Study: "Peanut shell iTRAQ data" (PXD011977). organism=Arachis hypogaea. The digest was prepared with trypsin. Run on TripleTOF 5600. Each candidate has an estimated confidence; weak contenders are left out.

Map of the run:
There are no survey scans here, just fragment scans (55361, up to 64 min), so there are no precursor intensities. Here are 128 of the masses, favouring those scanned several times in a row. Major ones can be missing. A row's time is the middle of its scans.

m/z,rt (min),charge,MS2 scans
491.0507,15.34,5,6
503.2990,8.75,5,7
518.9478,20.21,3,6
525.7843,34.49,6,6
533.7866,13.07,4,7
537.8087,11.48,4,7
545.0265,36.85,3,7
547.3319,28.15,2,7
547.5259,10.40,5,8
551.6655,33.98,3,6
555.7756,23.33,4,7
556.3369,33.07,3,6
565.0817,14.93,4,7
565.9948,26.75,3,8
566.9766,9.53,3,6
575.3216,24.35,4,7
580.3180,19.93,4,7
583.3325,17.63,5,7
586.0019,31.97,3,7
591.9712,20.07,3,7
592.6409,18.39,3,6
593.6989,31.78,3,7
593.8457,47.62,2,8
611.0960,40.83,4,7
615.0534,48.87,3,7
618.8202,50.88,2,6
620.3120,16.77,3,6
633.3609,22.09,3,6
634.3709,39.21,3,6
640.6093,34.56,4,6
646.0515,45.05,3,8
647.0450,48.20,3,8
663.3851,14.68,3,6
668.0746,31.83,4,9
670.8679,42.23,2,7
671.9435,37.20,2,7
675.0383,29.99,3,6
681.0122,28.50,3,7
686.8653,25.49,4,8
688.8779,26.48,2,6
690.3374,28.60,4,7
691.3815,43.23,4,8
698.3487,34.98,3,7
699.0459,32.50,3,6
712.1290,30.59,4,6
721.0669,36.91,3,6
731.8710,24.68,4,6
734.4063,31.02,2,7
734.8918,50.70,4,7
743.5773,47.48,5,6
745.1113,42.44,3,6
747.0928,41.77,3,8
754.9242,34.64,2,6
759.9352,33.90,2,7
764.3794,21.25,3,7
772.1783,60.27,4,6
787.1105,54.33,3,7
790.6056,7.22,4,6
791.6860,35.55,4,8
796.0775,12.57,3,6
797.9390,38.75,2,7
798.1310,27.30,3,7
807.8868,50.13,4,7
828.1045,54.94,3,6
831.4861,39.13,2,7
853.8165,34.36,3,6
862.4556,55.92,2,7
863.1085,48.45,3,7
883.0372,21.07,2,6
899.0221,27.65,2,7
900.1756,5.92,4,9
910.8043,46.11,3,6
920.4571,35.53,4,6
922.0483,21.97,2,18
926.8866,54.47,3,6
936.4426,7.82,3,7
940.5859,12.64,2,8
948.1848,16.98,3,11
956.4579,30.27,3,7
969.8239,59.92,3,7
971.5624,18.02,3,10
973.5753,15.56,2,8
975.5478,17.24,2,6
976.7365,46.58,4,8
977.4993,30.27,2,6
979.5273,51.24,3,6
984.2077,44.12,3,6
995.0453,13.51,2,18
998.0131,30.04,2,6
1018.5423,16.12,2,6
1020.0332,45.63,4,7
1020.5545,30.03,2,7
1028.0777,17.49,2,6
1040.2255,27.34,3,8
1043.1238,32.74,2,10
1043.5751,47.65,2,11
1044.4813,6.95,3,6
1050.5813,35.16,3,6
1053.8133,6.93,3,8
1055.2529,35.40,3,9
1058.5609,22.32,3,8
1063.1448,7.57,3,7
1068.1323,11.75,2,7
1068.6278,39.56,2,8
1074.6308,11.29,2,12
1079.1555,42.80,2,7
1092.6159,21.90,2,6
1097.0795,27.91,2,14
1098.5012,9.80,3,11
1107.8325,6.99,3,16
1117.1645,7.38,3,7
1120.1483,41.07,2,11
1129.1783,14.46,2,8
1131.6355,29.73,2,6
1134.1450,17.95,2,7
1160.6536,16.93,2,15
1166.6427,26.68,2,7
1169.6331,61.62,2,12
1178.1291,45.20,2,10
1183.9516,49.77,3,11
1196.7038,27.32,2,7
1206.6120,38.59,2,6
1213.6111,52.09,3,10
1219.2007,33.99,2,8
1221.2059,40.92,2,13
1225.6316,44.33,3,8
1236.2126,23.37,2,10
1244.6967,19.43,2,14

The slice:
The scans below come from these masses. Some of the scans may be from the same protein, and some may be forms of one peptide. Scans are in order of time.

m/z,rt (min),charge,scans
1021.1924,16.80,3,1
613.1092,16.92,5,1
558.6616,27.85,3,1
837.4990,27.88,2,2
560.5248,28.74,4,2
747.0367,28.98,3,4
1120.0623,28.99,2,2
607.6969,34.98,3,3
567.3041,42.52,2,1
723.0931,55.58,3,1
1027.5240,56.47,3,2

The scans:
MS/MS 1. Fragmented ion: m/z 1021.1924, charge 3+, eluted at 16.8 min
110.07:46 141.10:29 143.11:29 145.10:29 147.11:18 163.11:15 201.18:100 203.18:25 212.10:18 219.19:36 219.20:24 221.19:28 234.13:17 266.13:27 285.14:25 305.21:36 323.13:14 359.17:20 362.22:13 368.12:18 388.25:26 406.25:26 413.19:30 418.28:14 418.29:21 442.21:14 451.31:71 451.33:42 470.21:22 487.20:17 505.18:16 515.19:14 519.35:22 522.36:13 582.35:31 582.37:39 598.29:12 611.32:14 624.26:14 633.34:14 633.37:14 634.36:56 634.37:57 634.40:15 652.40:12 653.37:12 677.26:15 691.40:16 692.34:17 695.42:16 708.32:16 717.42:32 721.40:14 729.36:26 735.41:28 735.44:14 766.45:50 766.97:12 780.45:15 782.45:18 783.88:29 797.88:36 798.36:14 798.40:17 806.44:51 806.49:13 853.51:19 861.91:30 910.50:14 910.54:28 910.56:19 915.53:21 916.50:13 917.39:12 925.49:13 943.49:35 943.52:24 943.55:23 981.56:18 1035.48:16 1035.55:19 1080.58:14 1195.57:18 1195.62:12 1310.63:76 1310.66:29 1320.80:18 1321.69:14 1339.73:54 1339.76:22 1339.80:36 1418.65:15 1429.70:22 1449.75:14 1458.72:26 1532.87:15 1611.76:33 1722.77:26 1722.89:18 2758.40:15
Peak labels: 451.31 y1 +K[iTRAQ8plex], 582.35 y2 +M, 853.51 y5 +ASI, 910.54 y6 +G, 981.56 y7 +A, 1339.73 y10 +PNF, 519.35 b2 +[iTRAQ8plex]-TL, 634.37 b3 +D, 735.41 b4 +T, 806.44 b5 +A, 943.52 b6 +H, 1080.58 b7 +H, 1195.62 b8 +D, 598.29 b8++, 1310.63 b9 +D, 729.36 b10++ +F, 797.88 b11++ +H, 861.91 b12++ +Q, 717.42 b4-H2O, 925.49 b6-H2O, 359.17 internal PNF, 368.12 internal HDD, 515.19 internal HDDF, 110.07 imm H, 305.21 tag ion
Possible sequences: {"[iTRAQ8plex]-TLDTAHHDDFHQPNFAGASIMK[iTRAQ8plex]": "very strong"}

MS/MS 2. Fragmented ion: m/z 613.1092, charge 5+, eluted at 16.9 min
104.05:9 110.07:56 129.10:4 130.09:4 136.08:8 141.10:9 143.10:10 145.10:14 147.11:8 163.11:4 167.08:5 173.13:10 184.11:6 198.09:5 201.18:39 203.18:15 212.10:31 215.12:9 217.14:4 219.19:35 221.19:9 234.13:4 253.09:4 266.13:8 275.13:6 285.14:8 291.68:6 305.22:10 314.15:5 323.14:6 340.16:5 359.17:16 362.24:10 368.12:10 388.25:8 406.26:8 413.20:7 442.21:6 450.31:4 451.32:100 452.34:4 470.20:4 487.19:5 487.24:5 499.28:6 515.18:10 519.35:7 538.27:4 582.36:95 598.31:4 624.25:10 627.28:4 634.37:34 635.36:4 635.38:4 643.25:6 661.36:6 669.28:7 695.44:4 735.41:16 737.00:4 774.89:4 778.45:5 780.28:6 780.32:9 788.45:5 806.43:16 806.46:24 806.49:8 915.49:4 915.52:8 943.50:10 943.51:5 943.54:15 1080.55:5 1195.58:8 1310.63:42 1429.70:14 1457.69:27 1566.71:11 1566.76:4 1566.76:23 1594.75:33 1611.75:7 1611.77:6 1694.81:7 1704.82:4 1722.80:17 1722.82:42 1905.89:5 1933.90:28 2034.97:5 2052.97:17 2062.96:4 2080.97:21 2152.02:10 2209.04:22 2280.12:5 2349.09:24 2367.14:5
The same neutral mass as scan 1, in a different charge state and at about the same time. The peaks in common include that scan's b2, b3, b4, b5, b6, b9, y1 and y2.
Peak labels: 451.32 y1 +K[iTRAQ8plex], 582.36 y2 +M, 291.68 y2++, 695.44 y3 +I, 406.26 b1 +[iTRAQ8plex]-T, 519.35 b2 +L, 634.37 b3 +D, 735.41 b4 +T, 806.46 b5 +A, 943.51 b6 +H, 1080.55 b7 +H, 598.31 b8++ +D, 1310.63 b9 +D, 1457.69 b10 +F, 1594.75 b11 +H, 1722.82 b12 +Q, 1933.90 b14 +PN, 2080.97 b15 +F, 2152.02 b16 +A, 2209.04 b17 +G, 2367.14 b19 +AS, 661.36 y10-H2O++, 788.45 b5-H2O, 1704.82 b12-H2O, 2062.96 b15-H2O, 2349.09 b19-H2O, 915.52 a6, 1429.70 a10, 1566.76 a11, 1694.81 a12, 2052.97 a15, 184.11 internal PN-CO, 212.10 internal PN, 253.09 internal HD, 266.13 internal HQ, 285.14 internal FH, 359.17 internal PNF, 368.12 internal HDD, 413.20 internal FHQ, 515.18 internal HDDF, 104.05 imm M, 110.07 imm H
Possible sequences: {"[iTRAQ8plex]-TLDTAHHDDFHQPNFAGASIMK[iTRAQ8plex]": "very strong"}

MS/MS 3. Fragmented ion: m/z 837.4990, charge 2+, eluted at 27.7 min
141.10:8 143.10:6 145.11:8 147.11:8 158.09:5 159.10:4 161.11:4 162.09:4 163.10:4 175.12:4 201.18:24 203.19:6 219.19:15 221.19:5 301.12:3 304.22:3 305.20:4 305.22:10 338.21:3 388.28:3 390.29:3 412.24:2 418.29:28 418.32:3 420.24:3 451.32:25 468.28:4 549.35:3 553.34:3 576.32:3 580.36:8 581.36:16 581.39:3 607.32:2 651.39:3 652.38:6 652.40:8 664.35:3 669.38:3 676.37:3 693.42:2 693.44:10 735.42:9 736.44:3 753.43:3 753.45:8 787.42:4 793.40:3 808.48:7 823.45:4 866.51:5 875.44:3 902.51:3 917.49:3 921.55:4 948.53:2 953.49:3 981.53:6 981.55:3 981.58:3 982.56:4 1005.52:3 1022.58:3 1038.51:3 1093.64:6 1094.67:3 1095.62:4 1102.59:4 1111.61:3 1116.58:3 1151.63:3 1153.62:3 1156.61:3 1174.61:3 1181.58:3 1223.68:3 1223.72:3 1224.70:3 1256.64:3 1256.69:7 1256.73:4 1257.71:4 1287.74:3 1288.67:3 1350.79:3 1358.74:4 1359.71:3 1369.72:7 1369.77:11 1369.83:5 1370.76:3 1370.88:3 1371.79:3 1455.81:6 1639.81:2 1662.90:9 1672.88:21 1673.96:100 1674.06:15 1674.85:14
Peak labels: 451.32 y1 +K[iTRAQ8plex], 580.36 y2 +E, 693.44 y3 +L, 808.48 y4 +D, 921.55 y5 +I, 1093.64 y7 +AT, 1256.69 y8 +Y, 418.29 b1 +[iTRAQ8plex]-L, 581.36 b2 +Y, 652.40 b3 +A, 753.45 b4 +T, 981.55 b6 +ID, 1223.68 b8 +LE, 735.42 b4-H2O
Possible sequences: {"[iTRAQ8plex]-LYATIDLEK[iTRAQ8plex]": "very strong"}

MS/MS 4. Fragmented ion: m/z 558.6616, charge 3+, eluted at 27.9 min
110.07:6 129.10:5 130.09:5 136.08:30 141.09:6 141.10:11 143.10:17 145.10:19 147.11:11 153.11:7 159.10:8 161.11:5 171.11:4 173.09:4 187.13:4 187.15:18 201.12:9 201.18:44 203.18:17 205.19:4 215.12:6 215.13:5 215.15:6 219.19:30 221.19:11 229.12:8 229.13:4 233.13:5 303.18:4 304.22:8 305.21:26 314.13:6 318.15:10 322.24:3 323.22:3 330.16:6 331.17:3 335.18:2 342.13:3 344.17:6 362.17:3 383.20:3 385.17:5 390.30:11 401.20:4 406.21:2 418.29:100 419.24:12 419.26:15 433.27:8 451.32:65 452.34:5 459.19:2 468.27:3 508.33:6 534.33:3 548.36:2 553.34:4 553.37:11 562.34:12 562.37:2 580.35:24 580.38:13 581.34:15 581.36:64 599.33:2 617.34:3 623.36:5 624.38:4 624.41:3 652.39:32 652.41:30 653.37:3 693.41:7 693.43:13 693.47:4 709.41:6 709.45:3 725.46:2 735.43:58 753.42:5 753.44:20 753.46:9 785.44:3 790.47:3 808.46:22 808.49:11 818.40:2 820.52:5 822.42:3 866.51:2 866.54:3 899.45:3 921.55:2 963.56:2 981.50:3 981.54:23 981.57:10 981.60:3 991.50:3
Same neutral mass as scan 3, at another charge and at about the same time. Shared peaks include scan 3's b1, b2, b4, b6, y1, y2, y3 and y5.
Peak labels: 451.32 y1 +K[iTRAQ8plex], 580.35 y2 +E, 693.43 y3 +L, 808.46 y4 +D, 921.55 y5 +I, 418.29 b1 +[iTRAQ8plex]-L, 581.36 b2 +Y, 652.39 b3 +A, 753.44 b4 +T, 866.54 b5 +I, 981.57 b6 +D, 562.34 y2-H2O, 790.47 y4-H2O, 735.43 b4-H2O, 963.56 b6-H2O, 390.30 a1, 553.37 a2, 624.41 a3, 201.12 internal ID-CO, 229.12 internal ID, 330.16 internal TID, 401.20 internal ATID, 136.08 imm Y, 305.21 tag ion
Possible sequences: {"[iTRAQ8plex]-LYATIDLEK[iTRAQ8plex]": "very strong"}

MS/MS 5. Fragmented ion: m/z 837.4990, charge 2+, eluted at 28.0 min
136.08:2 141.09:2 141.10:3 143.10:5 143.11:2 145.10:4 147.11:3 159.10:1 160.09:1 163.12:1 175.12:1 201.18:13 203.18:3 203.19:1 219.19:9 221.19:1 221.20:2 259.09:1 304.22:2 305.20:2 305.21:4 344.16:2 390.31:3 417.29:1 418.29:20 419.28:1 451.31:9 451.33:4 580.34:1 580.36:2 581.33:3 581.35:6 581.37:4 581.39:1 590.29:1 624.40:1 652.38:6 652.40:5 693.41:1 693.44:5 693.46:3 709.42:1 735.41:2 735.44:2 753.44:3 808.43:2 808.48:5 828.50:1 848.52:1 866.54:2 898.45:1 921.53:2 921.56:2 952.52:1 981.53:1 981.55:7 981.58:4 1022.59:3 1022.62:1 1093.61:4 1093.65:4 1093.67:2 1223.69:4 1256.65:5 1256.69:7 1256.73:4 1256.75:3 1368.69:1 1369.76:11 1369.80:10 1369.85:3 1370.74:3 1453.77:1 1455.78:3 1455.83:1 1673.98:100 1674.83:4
Same precursor as scan 3 and at about the same time. Shared peaks include that scan's b8, y1, y2, y3, y4, y5, y7 and y8.
Peak labels: 451.31 y1 +K[iTRAQ8plex], 580.36 y2 +E, 693.44 y3 +L, 808.48 y4 +D, 921.56 y5 +I, 1022.59 y6 +T, 1093.65 y7 +A, 1256.69 y8 +Y, 418.29 b1 +[iTRAQ8plex]-L, 581.35 b2 +Y, 652.40 b3 +A, 753.44 b4 +T, 866.54 b5 +I, 981.55 b6 +D, 1223.69 b8 +LE, 735.44 b4-H2O, 848.52 b5-H2O, 390.31 a1, 624.40 a3, 828.50 precursor-H2O++, 1673.98 precursor, 136.08 imm Y, 305.21 tag ion
Possible sequences: {"[iTRAQ8plex]-LYATIDLEK[iTRAQ8plex]": "very strong"}

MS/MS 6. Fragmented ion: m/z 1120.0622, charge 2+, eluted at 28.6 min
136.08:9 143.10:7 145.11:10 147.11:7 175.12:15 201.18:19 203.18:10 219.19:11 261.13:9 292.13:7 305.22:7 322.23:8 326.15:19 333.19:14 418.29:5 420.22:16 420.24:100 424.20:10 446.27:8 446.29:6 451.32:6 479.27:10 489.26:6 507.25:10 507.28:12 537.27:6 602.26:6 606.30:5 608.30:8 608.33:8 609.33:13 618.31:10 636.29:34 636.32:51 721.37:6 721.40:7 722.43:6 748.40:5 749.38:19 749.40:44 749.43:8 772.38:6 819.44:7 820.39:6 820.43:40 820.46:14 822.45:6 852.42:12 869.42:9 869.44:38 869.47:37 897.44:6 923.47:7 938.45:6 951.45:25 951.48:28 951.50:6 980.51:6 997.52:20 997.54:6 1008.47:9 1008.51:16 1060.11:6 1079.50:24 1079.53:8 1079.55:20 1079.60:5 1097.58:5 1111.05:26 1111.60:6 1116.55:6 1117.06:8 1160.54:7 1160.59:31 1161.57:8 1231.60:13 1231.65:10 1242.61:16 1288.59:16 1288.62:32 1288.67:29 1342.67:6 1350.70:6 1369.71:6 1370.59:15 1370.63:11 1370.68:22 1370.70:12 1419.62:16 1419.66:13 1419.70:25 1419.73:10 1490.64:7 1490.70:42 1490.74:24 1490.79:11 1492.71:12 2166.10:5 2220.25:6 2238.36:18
Peak labels: 175.12 y1 +R, 333.19 y3 +SA, 446.27 y4 +L, 609.33 y5 +Y, 772.38 y6 +Y, 869.44 y7 +P, 997.52 y8 +Q, 1160.59 y9 +Y, 1231.60 y10 +A, 1288.62 y11 +G, 1419.66 y12 +M, 1490.70 y13 +A, 420.24 b1 +[iTRAQ8plex]-D, 507.28 b2 +S, 636.32 b3 +E, 749.40 b4 +I, 820.43 b5 +A, 951.48 b6 +M, 1008.51 b7 +G, 1079.53 b8 +A, 1242.61 b9 +Y, 1370.68 b10 +Q, 852.42 y7-NH3, 636.29 y11-NH3++, 489.26 b2-H2O, 618.31 b3-H2O, 479.27 a2, 721.40 a4, 1111.05 precursor-H2O++, 292.13 internal YQ
Possible sequences: {"[iTRAQ8plex]-DSEIAMGAYQPYYLSAR": "very strong"}

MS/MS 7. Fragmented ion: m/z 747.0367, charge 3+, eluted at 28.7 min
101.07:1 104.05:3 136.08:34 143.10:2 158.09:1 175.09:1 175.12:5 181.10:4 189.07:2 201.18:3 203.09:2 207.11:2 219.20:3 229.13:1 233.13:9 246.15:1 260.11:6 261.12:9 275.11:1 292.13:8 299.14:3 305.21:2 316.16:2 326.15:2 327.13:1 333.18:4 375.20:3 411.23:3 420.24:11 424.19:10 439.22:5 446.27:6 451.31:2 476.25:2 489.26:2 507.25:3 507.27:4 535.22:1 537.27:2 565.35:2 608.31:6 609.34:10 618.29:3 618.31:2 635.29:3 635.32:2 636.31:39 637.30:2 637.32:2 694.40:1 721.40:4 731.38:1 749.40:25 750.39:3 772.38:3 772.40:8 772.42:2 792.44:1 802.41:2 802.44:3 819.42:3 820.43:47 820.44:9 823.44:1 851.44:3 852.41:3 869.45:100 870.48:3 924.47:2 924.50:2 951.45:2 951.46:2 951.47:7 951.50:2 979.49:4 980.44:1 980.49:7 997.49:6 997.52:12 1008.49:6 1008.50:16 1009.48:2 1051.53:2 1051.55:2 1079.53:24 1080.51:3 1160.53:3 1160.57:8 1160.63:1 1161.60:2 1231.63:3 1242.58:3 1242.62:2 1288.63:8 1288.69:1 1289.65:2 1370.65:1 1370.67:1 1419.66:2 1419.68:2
Same neutral mass as scan 6, in a different charge state and at about the same time. Shared peaks include that scan's y4, y5, y6, y7, y8, y9, y11 and y12.
Peak labels: 175.12 y1 +R, 246.15 y2 +A, 333.18 y3 +S, 446.27 y4 +L, 609.34 y5 +Y, 772.40 y6 +Y, 869.45 y7 +P, 997.52 y8 +Q, 1160.57 y9 +Y, 1231.63 y10 +A, 1288.63 y11 +G, 1419.68 y12 +M, 802.41 y14++ +IA, 420.24 b1 +[iTRAQ8plex]-D, 507.27 b2 +S, 636.31 b3 +E, 749.40 b4 +I, 820.44 b5 +A, 951.47 b6 +M, 1008.50 b7 +G, 1079.53 b8 +A, 1242.58 b9 +Y, 1370.65 b10 +Q, 158.09 y1-NH3, 229.13 y2-NH3, 316.16 y3-NH3, 851.44 y7-H2O, 852.41 y7-NH3, 979.49 y8-H2O, 980.49 y8-NH3, 489.26 b2-H2O, 618.31 b3-H2O, 731.38 b4-H2O, 802.44 b5-H2O, 608.31 a3, 721.40 a4, 792.44 a5, 175.09 internal AM-CO, 189.07 internal MG, 203.09 internal AM, 233.13 internal PY-CO, 260.11 internal AMG, 261.12 internal PY, 292.13 internal YQ, 299.14 internal YY-CO, 327.13 internal YY, 424.19 internal PYY, 101.07 imm Q, 104.05 imm M, 136.08 imm Y
Possible sequences: {"[iTRAQ8plex]-DSEIAMGAYQPYYLSAR": "very strong"}

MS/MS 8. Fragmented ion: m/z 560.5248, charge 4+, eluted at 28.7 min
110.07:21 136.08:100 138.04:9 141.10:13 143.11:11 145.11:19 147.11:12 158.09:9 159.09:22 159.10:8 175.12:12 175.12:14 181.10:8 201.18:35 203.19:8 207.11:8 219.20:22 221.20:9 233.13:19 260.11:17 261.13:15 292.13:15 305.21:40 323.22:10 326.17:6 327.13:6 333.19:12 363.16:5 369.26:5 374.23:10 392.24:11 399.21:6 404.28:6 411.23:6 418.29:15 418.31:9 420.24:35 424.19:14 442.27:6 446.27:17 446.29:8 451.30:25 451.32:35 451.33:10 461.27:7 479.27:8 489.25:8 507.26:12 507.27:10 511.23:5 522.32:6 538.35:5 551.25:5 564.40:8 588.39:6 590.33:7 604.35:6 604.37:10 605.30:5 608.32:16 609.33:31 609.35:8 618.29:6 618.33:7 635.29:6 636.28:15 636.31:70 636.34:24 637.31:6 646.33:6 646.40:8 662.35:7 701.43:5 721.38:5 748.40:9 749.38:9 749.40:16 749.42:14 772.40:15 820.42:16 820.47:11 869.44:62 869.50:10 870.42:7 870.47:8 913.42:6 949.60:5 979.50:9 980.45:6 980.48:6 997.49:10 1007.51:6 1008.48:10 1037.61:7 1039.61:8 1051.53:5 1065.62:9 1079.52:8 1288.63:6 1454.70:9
The same neutral mass as scan 7, at another charge and at about the same time. The peaks in common include scan 7's b4, b8, y3, y4, y5, y6, y7 and y11.
Peak labels: 333.19 y3 +SAR, 446.27 y4 +L, 609.33 y5 +Y, 772.40 y6 +Y, 869.44 y7 +P, 1288.63 y11, 420.24 b1 +[iTRAQ8plex]-D, 507.27 b2 +S, 636.31 b3 +E, 749.40 b4 +I, 1079.52 b8, 158.09 y1-NH3, 979.50 y8-H2O, 980.48 y8-NH3, 618.29 b3-H2O, 392.24 a1, 479.27 a2, 608.32 a3, 292.13 internal GAY, 363.16 internal AYQ, 424.19 internal PYY, 136.08 imm Y, 305.21 tag ion
Possible sequences: {"[iTRAQ8plex]-DSEIAMGAYQPYYLSAR": "very strong"}

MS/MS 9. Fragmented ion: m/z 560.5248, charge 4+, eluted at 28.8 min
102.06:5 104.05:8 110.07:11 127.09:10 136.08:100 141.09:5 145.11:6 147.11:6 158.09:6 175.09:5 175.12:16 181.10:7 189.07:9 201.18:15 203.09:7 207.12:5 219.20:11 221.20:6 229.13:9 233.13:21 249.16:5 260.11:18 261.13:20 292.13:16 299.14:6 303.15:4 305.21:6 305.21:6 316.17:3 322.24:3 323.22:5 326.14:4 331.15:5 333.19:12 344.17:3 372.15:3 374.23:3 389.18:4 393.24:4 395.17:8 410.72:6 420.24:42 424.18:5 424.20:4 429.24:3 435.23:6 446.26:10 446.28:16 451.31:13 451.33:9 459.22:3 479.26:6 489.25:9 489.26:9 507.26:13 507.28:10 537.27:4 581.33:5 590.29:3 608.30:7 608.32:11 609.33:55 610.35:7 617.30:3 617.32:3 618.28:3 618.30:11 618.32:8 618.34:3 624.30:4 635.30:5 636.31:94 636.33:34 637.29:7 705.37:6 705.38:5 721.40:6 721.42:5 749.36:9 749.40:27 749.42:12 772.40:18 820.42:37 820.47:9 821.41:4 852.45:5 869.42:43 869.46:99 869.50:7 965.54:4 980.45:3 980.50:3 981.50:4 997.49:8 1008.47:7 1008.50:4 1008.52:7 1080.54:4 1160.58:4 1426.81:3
The same precursor as scan 8 and at about the same time. The peaks in common include that scan's b1, b2, b3, b4, y3, y5, y6 and y7.
Peak labels: 175.12 y1 +R, 333.19 y3 +SA, 446.28 y4 +L, 609.33 y5 +Y, 772.40 y6 +Y, 869.46 y7 +P, 435.23 y7++, 1160.58 y9 +YQ, 420.24 b1 +[iTRAQ8plex]-D, 507.28 b2 +S, 636.31 b3 +E, 749.40 b4 +I, 820.42 b5 +A, 1008.50 b7 +MG, 158.09 y1-NH3, 229.13 y2-NH3, 429.24 y4-NH3, 980.50 y8-NH3, 489.26 b2-H2O, 618.30 b3-H2O, 608.32 a3, 189.07 internal MG, 260.11 internal AMG, 292.13 internal YQ, 316.17 internal IAM, 331.15 internal AMGA, 389.18 internal YQP, 537.27 internal PYYL, 102.06 imm E, 104.05 imm M, 136.08 imm Y, 305.21 tag ion
Possible sequences: {"[iTRAQ8plex]-DSEIAMGAYQPYYLSAR": "very strong"}

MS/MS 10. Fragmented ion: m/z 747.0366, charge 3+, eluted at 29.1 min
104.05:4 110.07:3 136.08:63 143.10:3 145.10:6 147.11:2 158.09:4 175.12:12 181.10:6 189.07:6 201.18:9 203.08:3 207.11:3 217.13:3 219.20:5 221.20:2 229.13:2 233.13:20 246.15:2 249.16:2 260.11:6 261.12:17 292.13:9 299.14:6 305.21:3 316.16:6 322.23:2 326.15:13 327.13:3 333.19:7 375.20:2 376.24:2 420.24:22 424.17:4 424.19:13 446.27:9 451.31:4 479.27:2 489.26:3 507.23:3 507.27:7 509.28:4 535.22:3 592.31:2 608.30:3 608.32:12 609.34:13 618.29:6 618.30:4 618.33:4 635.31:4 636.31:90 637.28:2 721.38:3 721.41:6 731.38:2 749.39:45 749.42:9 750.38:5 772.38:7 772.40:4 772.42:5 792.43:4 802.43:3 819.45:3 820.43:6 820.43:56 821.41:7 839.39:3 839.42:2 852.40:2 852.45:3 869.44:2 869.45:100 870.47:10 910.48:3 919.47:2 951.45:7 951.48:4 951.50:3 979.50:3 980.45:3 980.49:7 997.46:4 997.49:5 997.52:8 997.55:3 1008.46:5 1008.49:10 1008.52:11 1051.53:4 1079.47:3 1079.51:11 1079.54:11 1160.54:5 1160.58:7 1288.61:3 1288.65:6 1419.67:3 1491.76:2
Same precursor as scan 7 and at about the same time. Shared peaks include that scan's y4, y5, y6, y7, y8, y9, y11 and y12.
Peak labels: 175.12 y1 +R, 246.15 y2 +A, 333.19 y3 +S, 446.27 y4 +L, 609.34 y5 +Y, 772.40 y6 +Y, 869.45 y7 +P, 997.52 y8 +Q, 1160.58 y9 +Y, 1288.65 y11 +GA, 1419.67 y12 +M, 420.24 b1 +[iTRAQ8plex]-D, 507.27 b2 +S, 636.31 b3 +E, 749.39 b4 +I, 820.43 b5 +A, 951.48 b6 +M, 1008.49 b7 +G, 1079.54 b8 +A, 158.09 y1-NH3, 229.13 y2-NH3, 316.16 y3-NH3, 592.31 y5-NH3, 979.50 y8-H2O, 980.49 y8-NH3, 489.26 b2-H2O, 618.30 b3-H2O, 731.38 b4-H2O, 802.43 b5-H2O, 479.27 a2, 608.32 a3, 189.07 internal MG, 203.08 internal AM, 233.13 internal PY-CO, 260.11 internal AMG, 261.12 internal PY, 292.13 internal YQ, 424.19 internal PYY, 104.05 imm M, 136.08 imm Y, 305.21 tag ion
Possible sequences: {"[iTRAQ8plex]-DSEIAMGAYQPYYLSAR": "very strong"}

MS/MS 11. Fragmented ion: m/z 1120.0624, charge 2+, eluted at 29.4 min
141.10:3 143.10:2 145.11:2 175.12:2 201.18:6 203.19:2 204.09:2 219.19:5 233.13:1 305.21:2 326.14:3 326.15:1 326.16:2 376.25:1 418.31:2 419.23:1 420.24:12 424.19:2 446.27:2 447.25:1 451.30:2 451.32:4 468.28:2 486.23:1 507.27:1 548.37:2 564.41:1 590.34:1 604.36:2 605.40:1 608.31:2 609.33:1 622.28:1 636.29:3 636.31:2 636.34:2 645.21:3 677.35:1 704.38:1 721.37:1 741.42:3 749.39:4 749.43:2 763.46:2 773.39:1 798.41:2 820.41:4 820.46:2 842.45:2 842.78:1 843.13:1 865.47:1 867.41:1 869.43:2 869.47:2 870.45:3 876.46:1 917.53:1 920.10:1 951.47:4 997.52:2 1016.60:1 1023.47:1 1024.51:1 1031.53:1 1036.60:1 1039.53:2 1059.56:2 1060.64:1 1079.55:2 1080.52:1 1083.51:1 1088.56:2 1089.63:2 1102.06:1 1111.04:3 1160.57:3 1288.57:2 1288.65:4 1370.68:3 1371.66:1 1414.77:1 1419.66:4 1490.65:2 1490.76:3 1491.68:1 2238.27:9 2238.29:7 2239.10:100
The same precursor as scan 6. The peaks in common include scan 6's b10, y1, y4, y5, y8, y9, y11 and y12.
Peak labels: 175.12 y1 +R, 446.27 y4 +LSA, 609.33 y5 +Y, 997.52 y8 +QPY, 1160.57 y9 +Y, 1288.65 y11 +GA, 1419.66 y12 +M, 420.24 b1 +[iTRAQ8plex]-D, 507.27 b2 +S, 636.31 b3 +E, 749.39 b4 +I, 951.47 b6 +AM, 1079.55 b8 +GA, 1370.68 b10 +YQ, 608.31 a3, 1111.04 precursor-H2O++, 2239.10 precursor, 305.21 tag ion
Possible sequences: {"[iTRAQ8plex]-DSEIAMGAYQPYYLSAR": "very strong"}

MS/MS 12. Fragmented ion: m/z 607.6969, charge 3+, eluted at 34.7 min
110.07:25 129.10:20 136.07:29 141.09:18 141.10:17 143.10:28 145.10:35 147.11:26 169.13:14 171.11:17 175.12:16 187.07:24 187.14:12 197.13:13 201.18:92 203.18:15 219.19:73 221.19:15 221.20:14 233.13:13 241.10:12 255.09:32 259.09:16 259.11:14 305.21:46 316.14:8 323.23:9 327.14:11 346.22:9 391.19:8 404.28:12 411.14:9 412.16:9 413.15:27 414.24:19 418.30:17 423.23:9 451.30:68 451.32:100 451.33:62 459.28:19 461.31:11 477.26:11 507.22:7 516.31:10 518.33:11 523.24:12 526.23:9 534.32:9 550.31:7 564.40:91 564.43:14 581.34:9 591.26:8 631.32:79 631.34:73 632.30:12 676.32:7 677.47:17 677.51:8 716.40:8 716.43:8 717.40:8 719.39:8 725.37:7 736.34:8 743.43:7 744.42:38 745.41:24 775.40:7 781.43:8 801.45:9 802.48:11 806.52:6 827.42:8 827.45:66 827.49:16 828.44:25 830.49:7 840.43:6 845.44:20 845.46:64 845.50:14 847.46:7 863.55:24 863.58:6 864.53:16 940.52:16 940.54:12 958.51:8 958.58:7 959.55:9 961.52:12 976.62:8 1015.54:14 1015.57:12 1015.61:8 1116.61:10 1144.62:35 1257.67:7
Peak labels: 451.32 y1 +K[iTRAQ8plex], 564.40 y2 +L, 806.52 y4 +EL, 863.55 y5 +G, 976.62 y6 +I, 459.28 b2 +[iTRAQ8plex]-PG, 516.31 b3 +G, 631.34 b4 +D, 744.42 b5 +L, 845.46 b6 +T, 1015.57 b8 +IG, 1144.62 b9 +E, 827.45 b6-H2O, 940.54 b7-H2O, 1116.61 a9, 305.21 tag ion
Possible sequences: {"[iTRAQ8plex]-PGGDLTIGELLK[iTRAQ8plex]": "very strong"}

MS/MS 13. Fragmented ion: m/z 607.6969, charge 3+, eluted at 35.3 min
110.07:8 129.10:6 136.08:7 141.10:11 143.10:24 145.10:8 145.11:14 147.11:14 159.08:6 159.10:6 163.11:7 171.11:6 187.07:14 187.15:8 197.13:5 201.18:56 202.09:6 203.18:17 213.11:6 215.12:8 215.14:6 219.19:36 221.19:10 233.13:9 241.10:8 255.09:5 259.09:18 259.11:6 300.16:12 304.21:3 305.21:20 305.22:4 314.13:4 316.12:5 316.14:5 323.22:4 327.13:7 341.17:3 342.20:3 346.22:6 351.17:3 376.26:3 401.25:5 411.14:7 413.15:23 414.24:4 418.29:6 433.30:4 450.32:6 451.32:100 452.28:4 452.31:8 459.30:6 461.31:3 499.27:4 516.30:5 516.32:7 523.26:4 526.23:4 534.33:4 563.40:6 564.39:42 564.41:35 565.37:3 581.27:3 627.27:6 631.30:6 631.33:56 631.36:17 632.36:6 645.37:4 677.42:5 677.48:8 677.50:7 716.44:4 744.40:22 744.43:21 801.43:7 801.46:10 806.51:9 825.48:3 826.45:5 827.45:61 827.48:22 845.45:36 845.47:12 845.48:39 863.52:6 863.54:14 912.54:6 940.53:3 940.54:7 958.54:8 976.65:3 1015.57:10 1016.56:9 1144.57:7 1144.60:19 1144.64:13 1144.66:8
Same precursor as scan 12. The peaks in common include scan 12's b3, b4, b6, b8, y1, y2 and y5.
Peak labels: 451.32 y1 +K[iTRAQ8plex], 564.41 y2 +L, 677.48 y3 +L, 863.54 y5 +GE, 976.65 y6 +I, 459.30 b2 +[iTRAQ8plex]-PG, 516.30 b3 +G, 631.33 b4 +D, 845.47 b6 +LT, 958.54 b7 +I, 1015.57 b8 +G, 1144.60 b9 +E, 827.45 b6-H2O, 940.54 b7-H2O, 300.16 internal IGE
Possible sequences: {"[iTRAQ8plex]-PGGDLTIGELLK[iTRAQ8plex]": "very strong"}

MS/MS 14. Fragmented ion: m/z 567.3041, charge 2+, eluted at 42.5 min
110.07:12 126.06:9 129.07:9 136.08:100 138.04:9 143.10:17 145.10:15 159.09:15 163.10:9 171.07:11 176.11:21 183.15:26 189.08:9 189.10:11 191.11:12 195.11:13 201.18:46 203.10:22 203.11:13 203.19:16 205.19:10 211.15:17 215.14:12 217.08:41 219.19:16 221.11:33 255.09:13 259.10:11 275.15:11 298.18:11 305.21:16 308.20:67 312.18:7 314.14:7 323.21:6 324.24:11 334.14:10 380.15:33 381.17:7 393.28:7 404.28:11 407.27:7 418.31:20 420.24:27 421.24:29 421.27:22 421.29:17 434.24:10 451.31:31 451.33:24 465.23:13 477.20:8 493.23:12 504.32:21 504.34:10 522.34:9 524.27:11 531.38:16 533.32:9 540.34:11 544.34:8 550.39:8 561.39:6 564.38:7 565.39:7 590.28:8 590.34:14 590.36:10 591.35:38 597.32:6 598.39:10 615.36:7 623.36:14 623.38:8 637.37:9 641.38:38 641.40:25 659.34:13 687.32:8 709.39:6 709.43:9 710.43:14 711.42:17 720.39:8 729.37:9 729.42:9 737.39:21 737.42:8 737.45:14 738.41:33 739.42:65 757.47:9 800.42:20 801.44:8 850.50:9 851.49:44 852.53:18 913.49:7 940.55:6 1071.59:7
Peak labels: 221.11 y2 +TT, 544.34 y5 +PIL, 641.38 y6 +P, 217.08 b2 +TD, 380.15 b3 +Y, 493.23 b4 +L, 590.28 b5 +P, 687.32 b6 +P, 800.42 b7 +I, 913.49 b8 +L, 203.10 y2-H2O, 623.38 y6-H2O, 189.08 a2, 465.23 a4, 659.34 a6, 308.20 internal LPP, 136.08 imm Y
Possible sequences: {"TDYLPPILTT": "very strong"}

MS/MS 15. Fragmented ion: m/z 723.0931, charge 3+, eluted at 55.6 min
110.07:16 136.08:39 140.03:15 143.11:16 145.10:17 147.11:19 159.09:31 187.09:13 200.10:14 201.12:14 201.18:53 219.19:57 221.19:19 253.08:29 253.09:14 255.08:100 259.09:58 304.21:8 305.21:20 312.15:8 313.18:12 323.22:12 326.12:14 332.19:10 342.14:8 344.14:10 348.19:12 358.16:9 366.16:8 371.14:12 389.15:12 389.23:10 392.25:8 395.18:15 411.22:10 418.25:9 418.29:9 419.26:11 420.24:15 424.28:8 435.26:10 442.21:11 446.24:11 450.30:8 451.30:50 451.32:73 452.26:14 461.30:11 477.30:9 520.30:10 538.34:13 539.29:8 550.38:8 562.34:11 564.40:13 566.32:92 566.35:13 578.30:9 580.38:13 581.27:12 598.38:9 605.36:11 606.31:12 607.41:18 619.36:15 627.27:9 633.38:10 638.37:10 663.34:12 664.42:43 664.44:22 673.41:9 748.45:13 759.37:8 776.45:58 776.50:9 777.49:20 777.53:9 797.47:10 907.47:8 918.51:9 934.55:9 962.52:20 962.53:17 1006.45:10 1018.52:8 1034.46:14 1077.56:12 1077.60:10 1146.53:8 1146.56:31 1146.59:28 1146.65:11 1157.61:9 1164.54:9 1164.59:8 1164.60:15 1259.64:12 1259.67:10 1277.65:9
Peak labels: 451.32 y1 +K[iTRAQ8plex], 550.38 y2 +V, 607.41 y3 +G, 304.21 y3++, 664.44 y4 +G, 777.53 y5 +L, 566.32 b2 +[iTRAQ8plex]-FN, 776.45 b4 +PL, 962.53 b5 +W, 1077.56 b6 +N[Deamidated], 1164.60 b7 +S, 1277.65 b8 +L, 1146.59 b7-H2O, 1259.67 b8-H2O, 424.28 a1, 538.34 a2, 371.14 internal WN[Deamidated]S-H2O, 389.15 internal WN[Deamidated]S, 159.09 imm W, 305.21 tag ion
Possible sequences: {"[iTRAQ8plex]-FNPLWN[Deamidated]SLILGGVK[iTRAQ8plex]": "very strong"}

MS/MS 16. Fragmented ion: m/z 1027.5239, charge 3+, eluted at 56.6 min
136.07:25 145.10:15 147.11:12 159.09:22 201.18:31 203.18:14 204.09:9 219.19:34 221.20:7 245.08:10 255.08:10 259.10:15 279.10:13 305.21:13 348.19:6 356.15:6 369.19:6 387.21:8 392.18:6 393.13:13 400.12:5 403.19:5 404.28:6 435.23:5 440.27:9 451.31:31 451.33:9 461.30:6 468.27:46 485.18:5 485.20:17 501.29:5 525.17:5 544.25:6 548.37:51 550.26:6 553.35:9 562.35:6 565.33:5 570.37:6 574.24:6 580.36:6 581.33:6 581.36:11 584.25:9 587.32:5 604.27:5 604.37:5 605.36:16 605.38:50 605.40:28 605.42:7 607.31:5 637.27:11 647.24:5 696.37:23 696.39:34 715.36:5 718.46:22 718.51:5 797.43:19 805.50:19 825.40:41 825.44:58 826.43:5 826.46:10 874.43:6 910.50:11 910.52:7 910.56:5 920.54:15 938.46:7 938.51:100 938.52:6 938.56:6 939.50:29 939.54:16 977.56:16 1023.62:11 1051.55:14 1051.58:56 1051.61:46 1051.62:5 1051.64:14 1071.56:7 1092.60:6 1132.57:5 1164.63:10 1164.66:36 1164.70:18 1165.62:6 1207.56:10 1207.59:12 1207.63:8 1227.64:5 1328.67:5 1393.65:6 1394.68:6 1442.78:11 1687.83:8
Peak labels: 451.31 y1 +K[iTRAQ8plex], 548.37 y2 +P, 605.38 y3 +G, 718.46 y4 +L, 805.50 y5 +S, 920.54 y6 +N[Deamidated], 977.56 y7 +G, 1092.60 y8 +D, 1207.63 y9 +D, 468.27 b1 +[iTRAQ8plex]-Y, 581.36 b2 +L, 696.39 b3 +D, 825.44 b4 +E, 938.51 b5 +L, 1051.61 b6 +I, 1164.66 b7 +L, 1442.78 b9 +YD, 1687.83 b11 +NM, 440.27 a1, 553.35 a2, 797.43 a4, 910.52 a5, 245.08 internal DE, 279.10 internal YD, 392.18 internal LYD, 136.07 imm Y, 159.09 imm W
Possible sequences: {"[iTRAQ8plex]-YLDELILYDNMWDDGN[Deamidated]SLGPK[iTRAQ8plex]": "very strong"}

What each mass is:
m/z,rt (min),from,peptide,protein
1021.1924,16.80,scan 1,[iTRAQ8plex]-TLDTAHHDDFHQPNFAGASIMK[iTRAQ8plex],plda2
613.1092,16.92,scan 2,[iTRAQ8plex]-TLDTAHHDDFHQPNFAGASIMK[iTRAQ8plex],plda2
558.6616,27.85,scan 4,[iTRAQ8plex]-LYATIDLEK[iTRAQ8plex],plda2
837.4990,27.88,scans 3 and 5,[iTRAQ8plex]-LYATIDLEK[iTRAQ8plex],plda2
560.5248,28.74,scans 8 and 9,[iTRAQ8plex]-DSEIAMGAYQPYYLSAR,plda2
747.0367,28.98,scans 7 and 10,[iTRAQ8plex]-DSEIAMGAYQPYYLSAR,plda2
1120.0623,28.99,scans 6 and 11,[iTRAQ8plex]-DSEIAMGAYQPYYLSAR,plda2
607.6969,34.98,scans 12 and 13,[iTRAQ8plex]-PGGDLTIGELLK[iTRAQ8plex],plda2
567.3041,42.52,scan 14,TDYLPPILTT,plda2
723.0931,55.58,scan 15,[iTRAQ8plex]-FNPLWN[Deamidated]SLILGGVK[iTRAQ8plex],a variant or close relative of Proteasome subunit beta (A0A445D987)
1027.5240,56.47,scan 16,[iTRAQ8plex]-YLDELILYDNMWDDGN[Deamidated]SLGPK[iTRAQ8plex],Proteasome subunit beta (A0A445D987)

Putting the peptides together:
- Scans 1, 2, 3, 4, 5, 6, 7, 8, 9, 10, 11, 12, 13 and 14: 5 peptides of Phospholipase D (plda2, Q2HWT8). These scans cover residues 48-56, 246-257, 374-395, 686-702 and 798-807 of its 807 residues.
- Scans 15 and 16: 2 peptides of Proteasome subunit beta (Ahy_A05g025710, A0A445D987) or of its close relatives.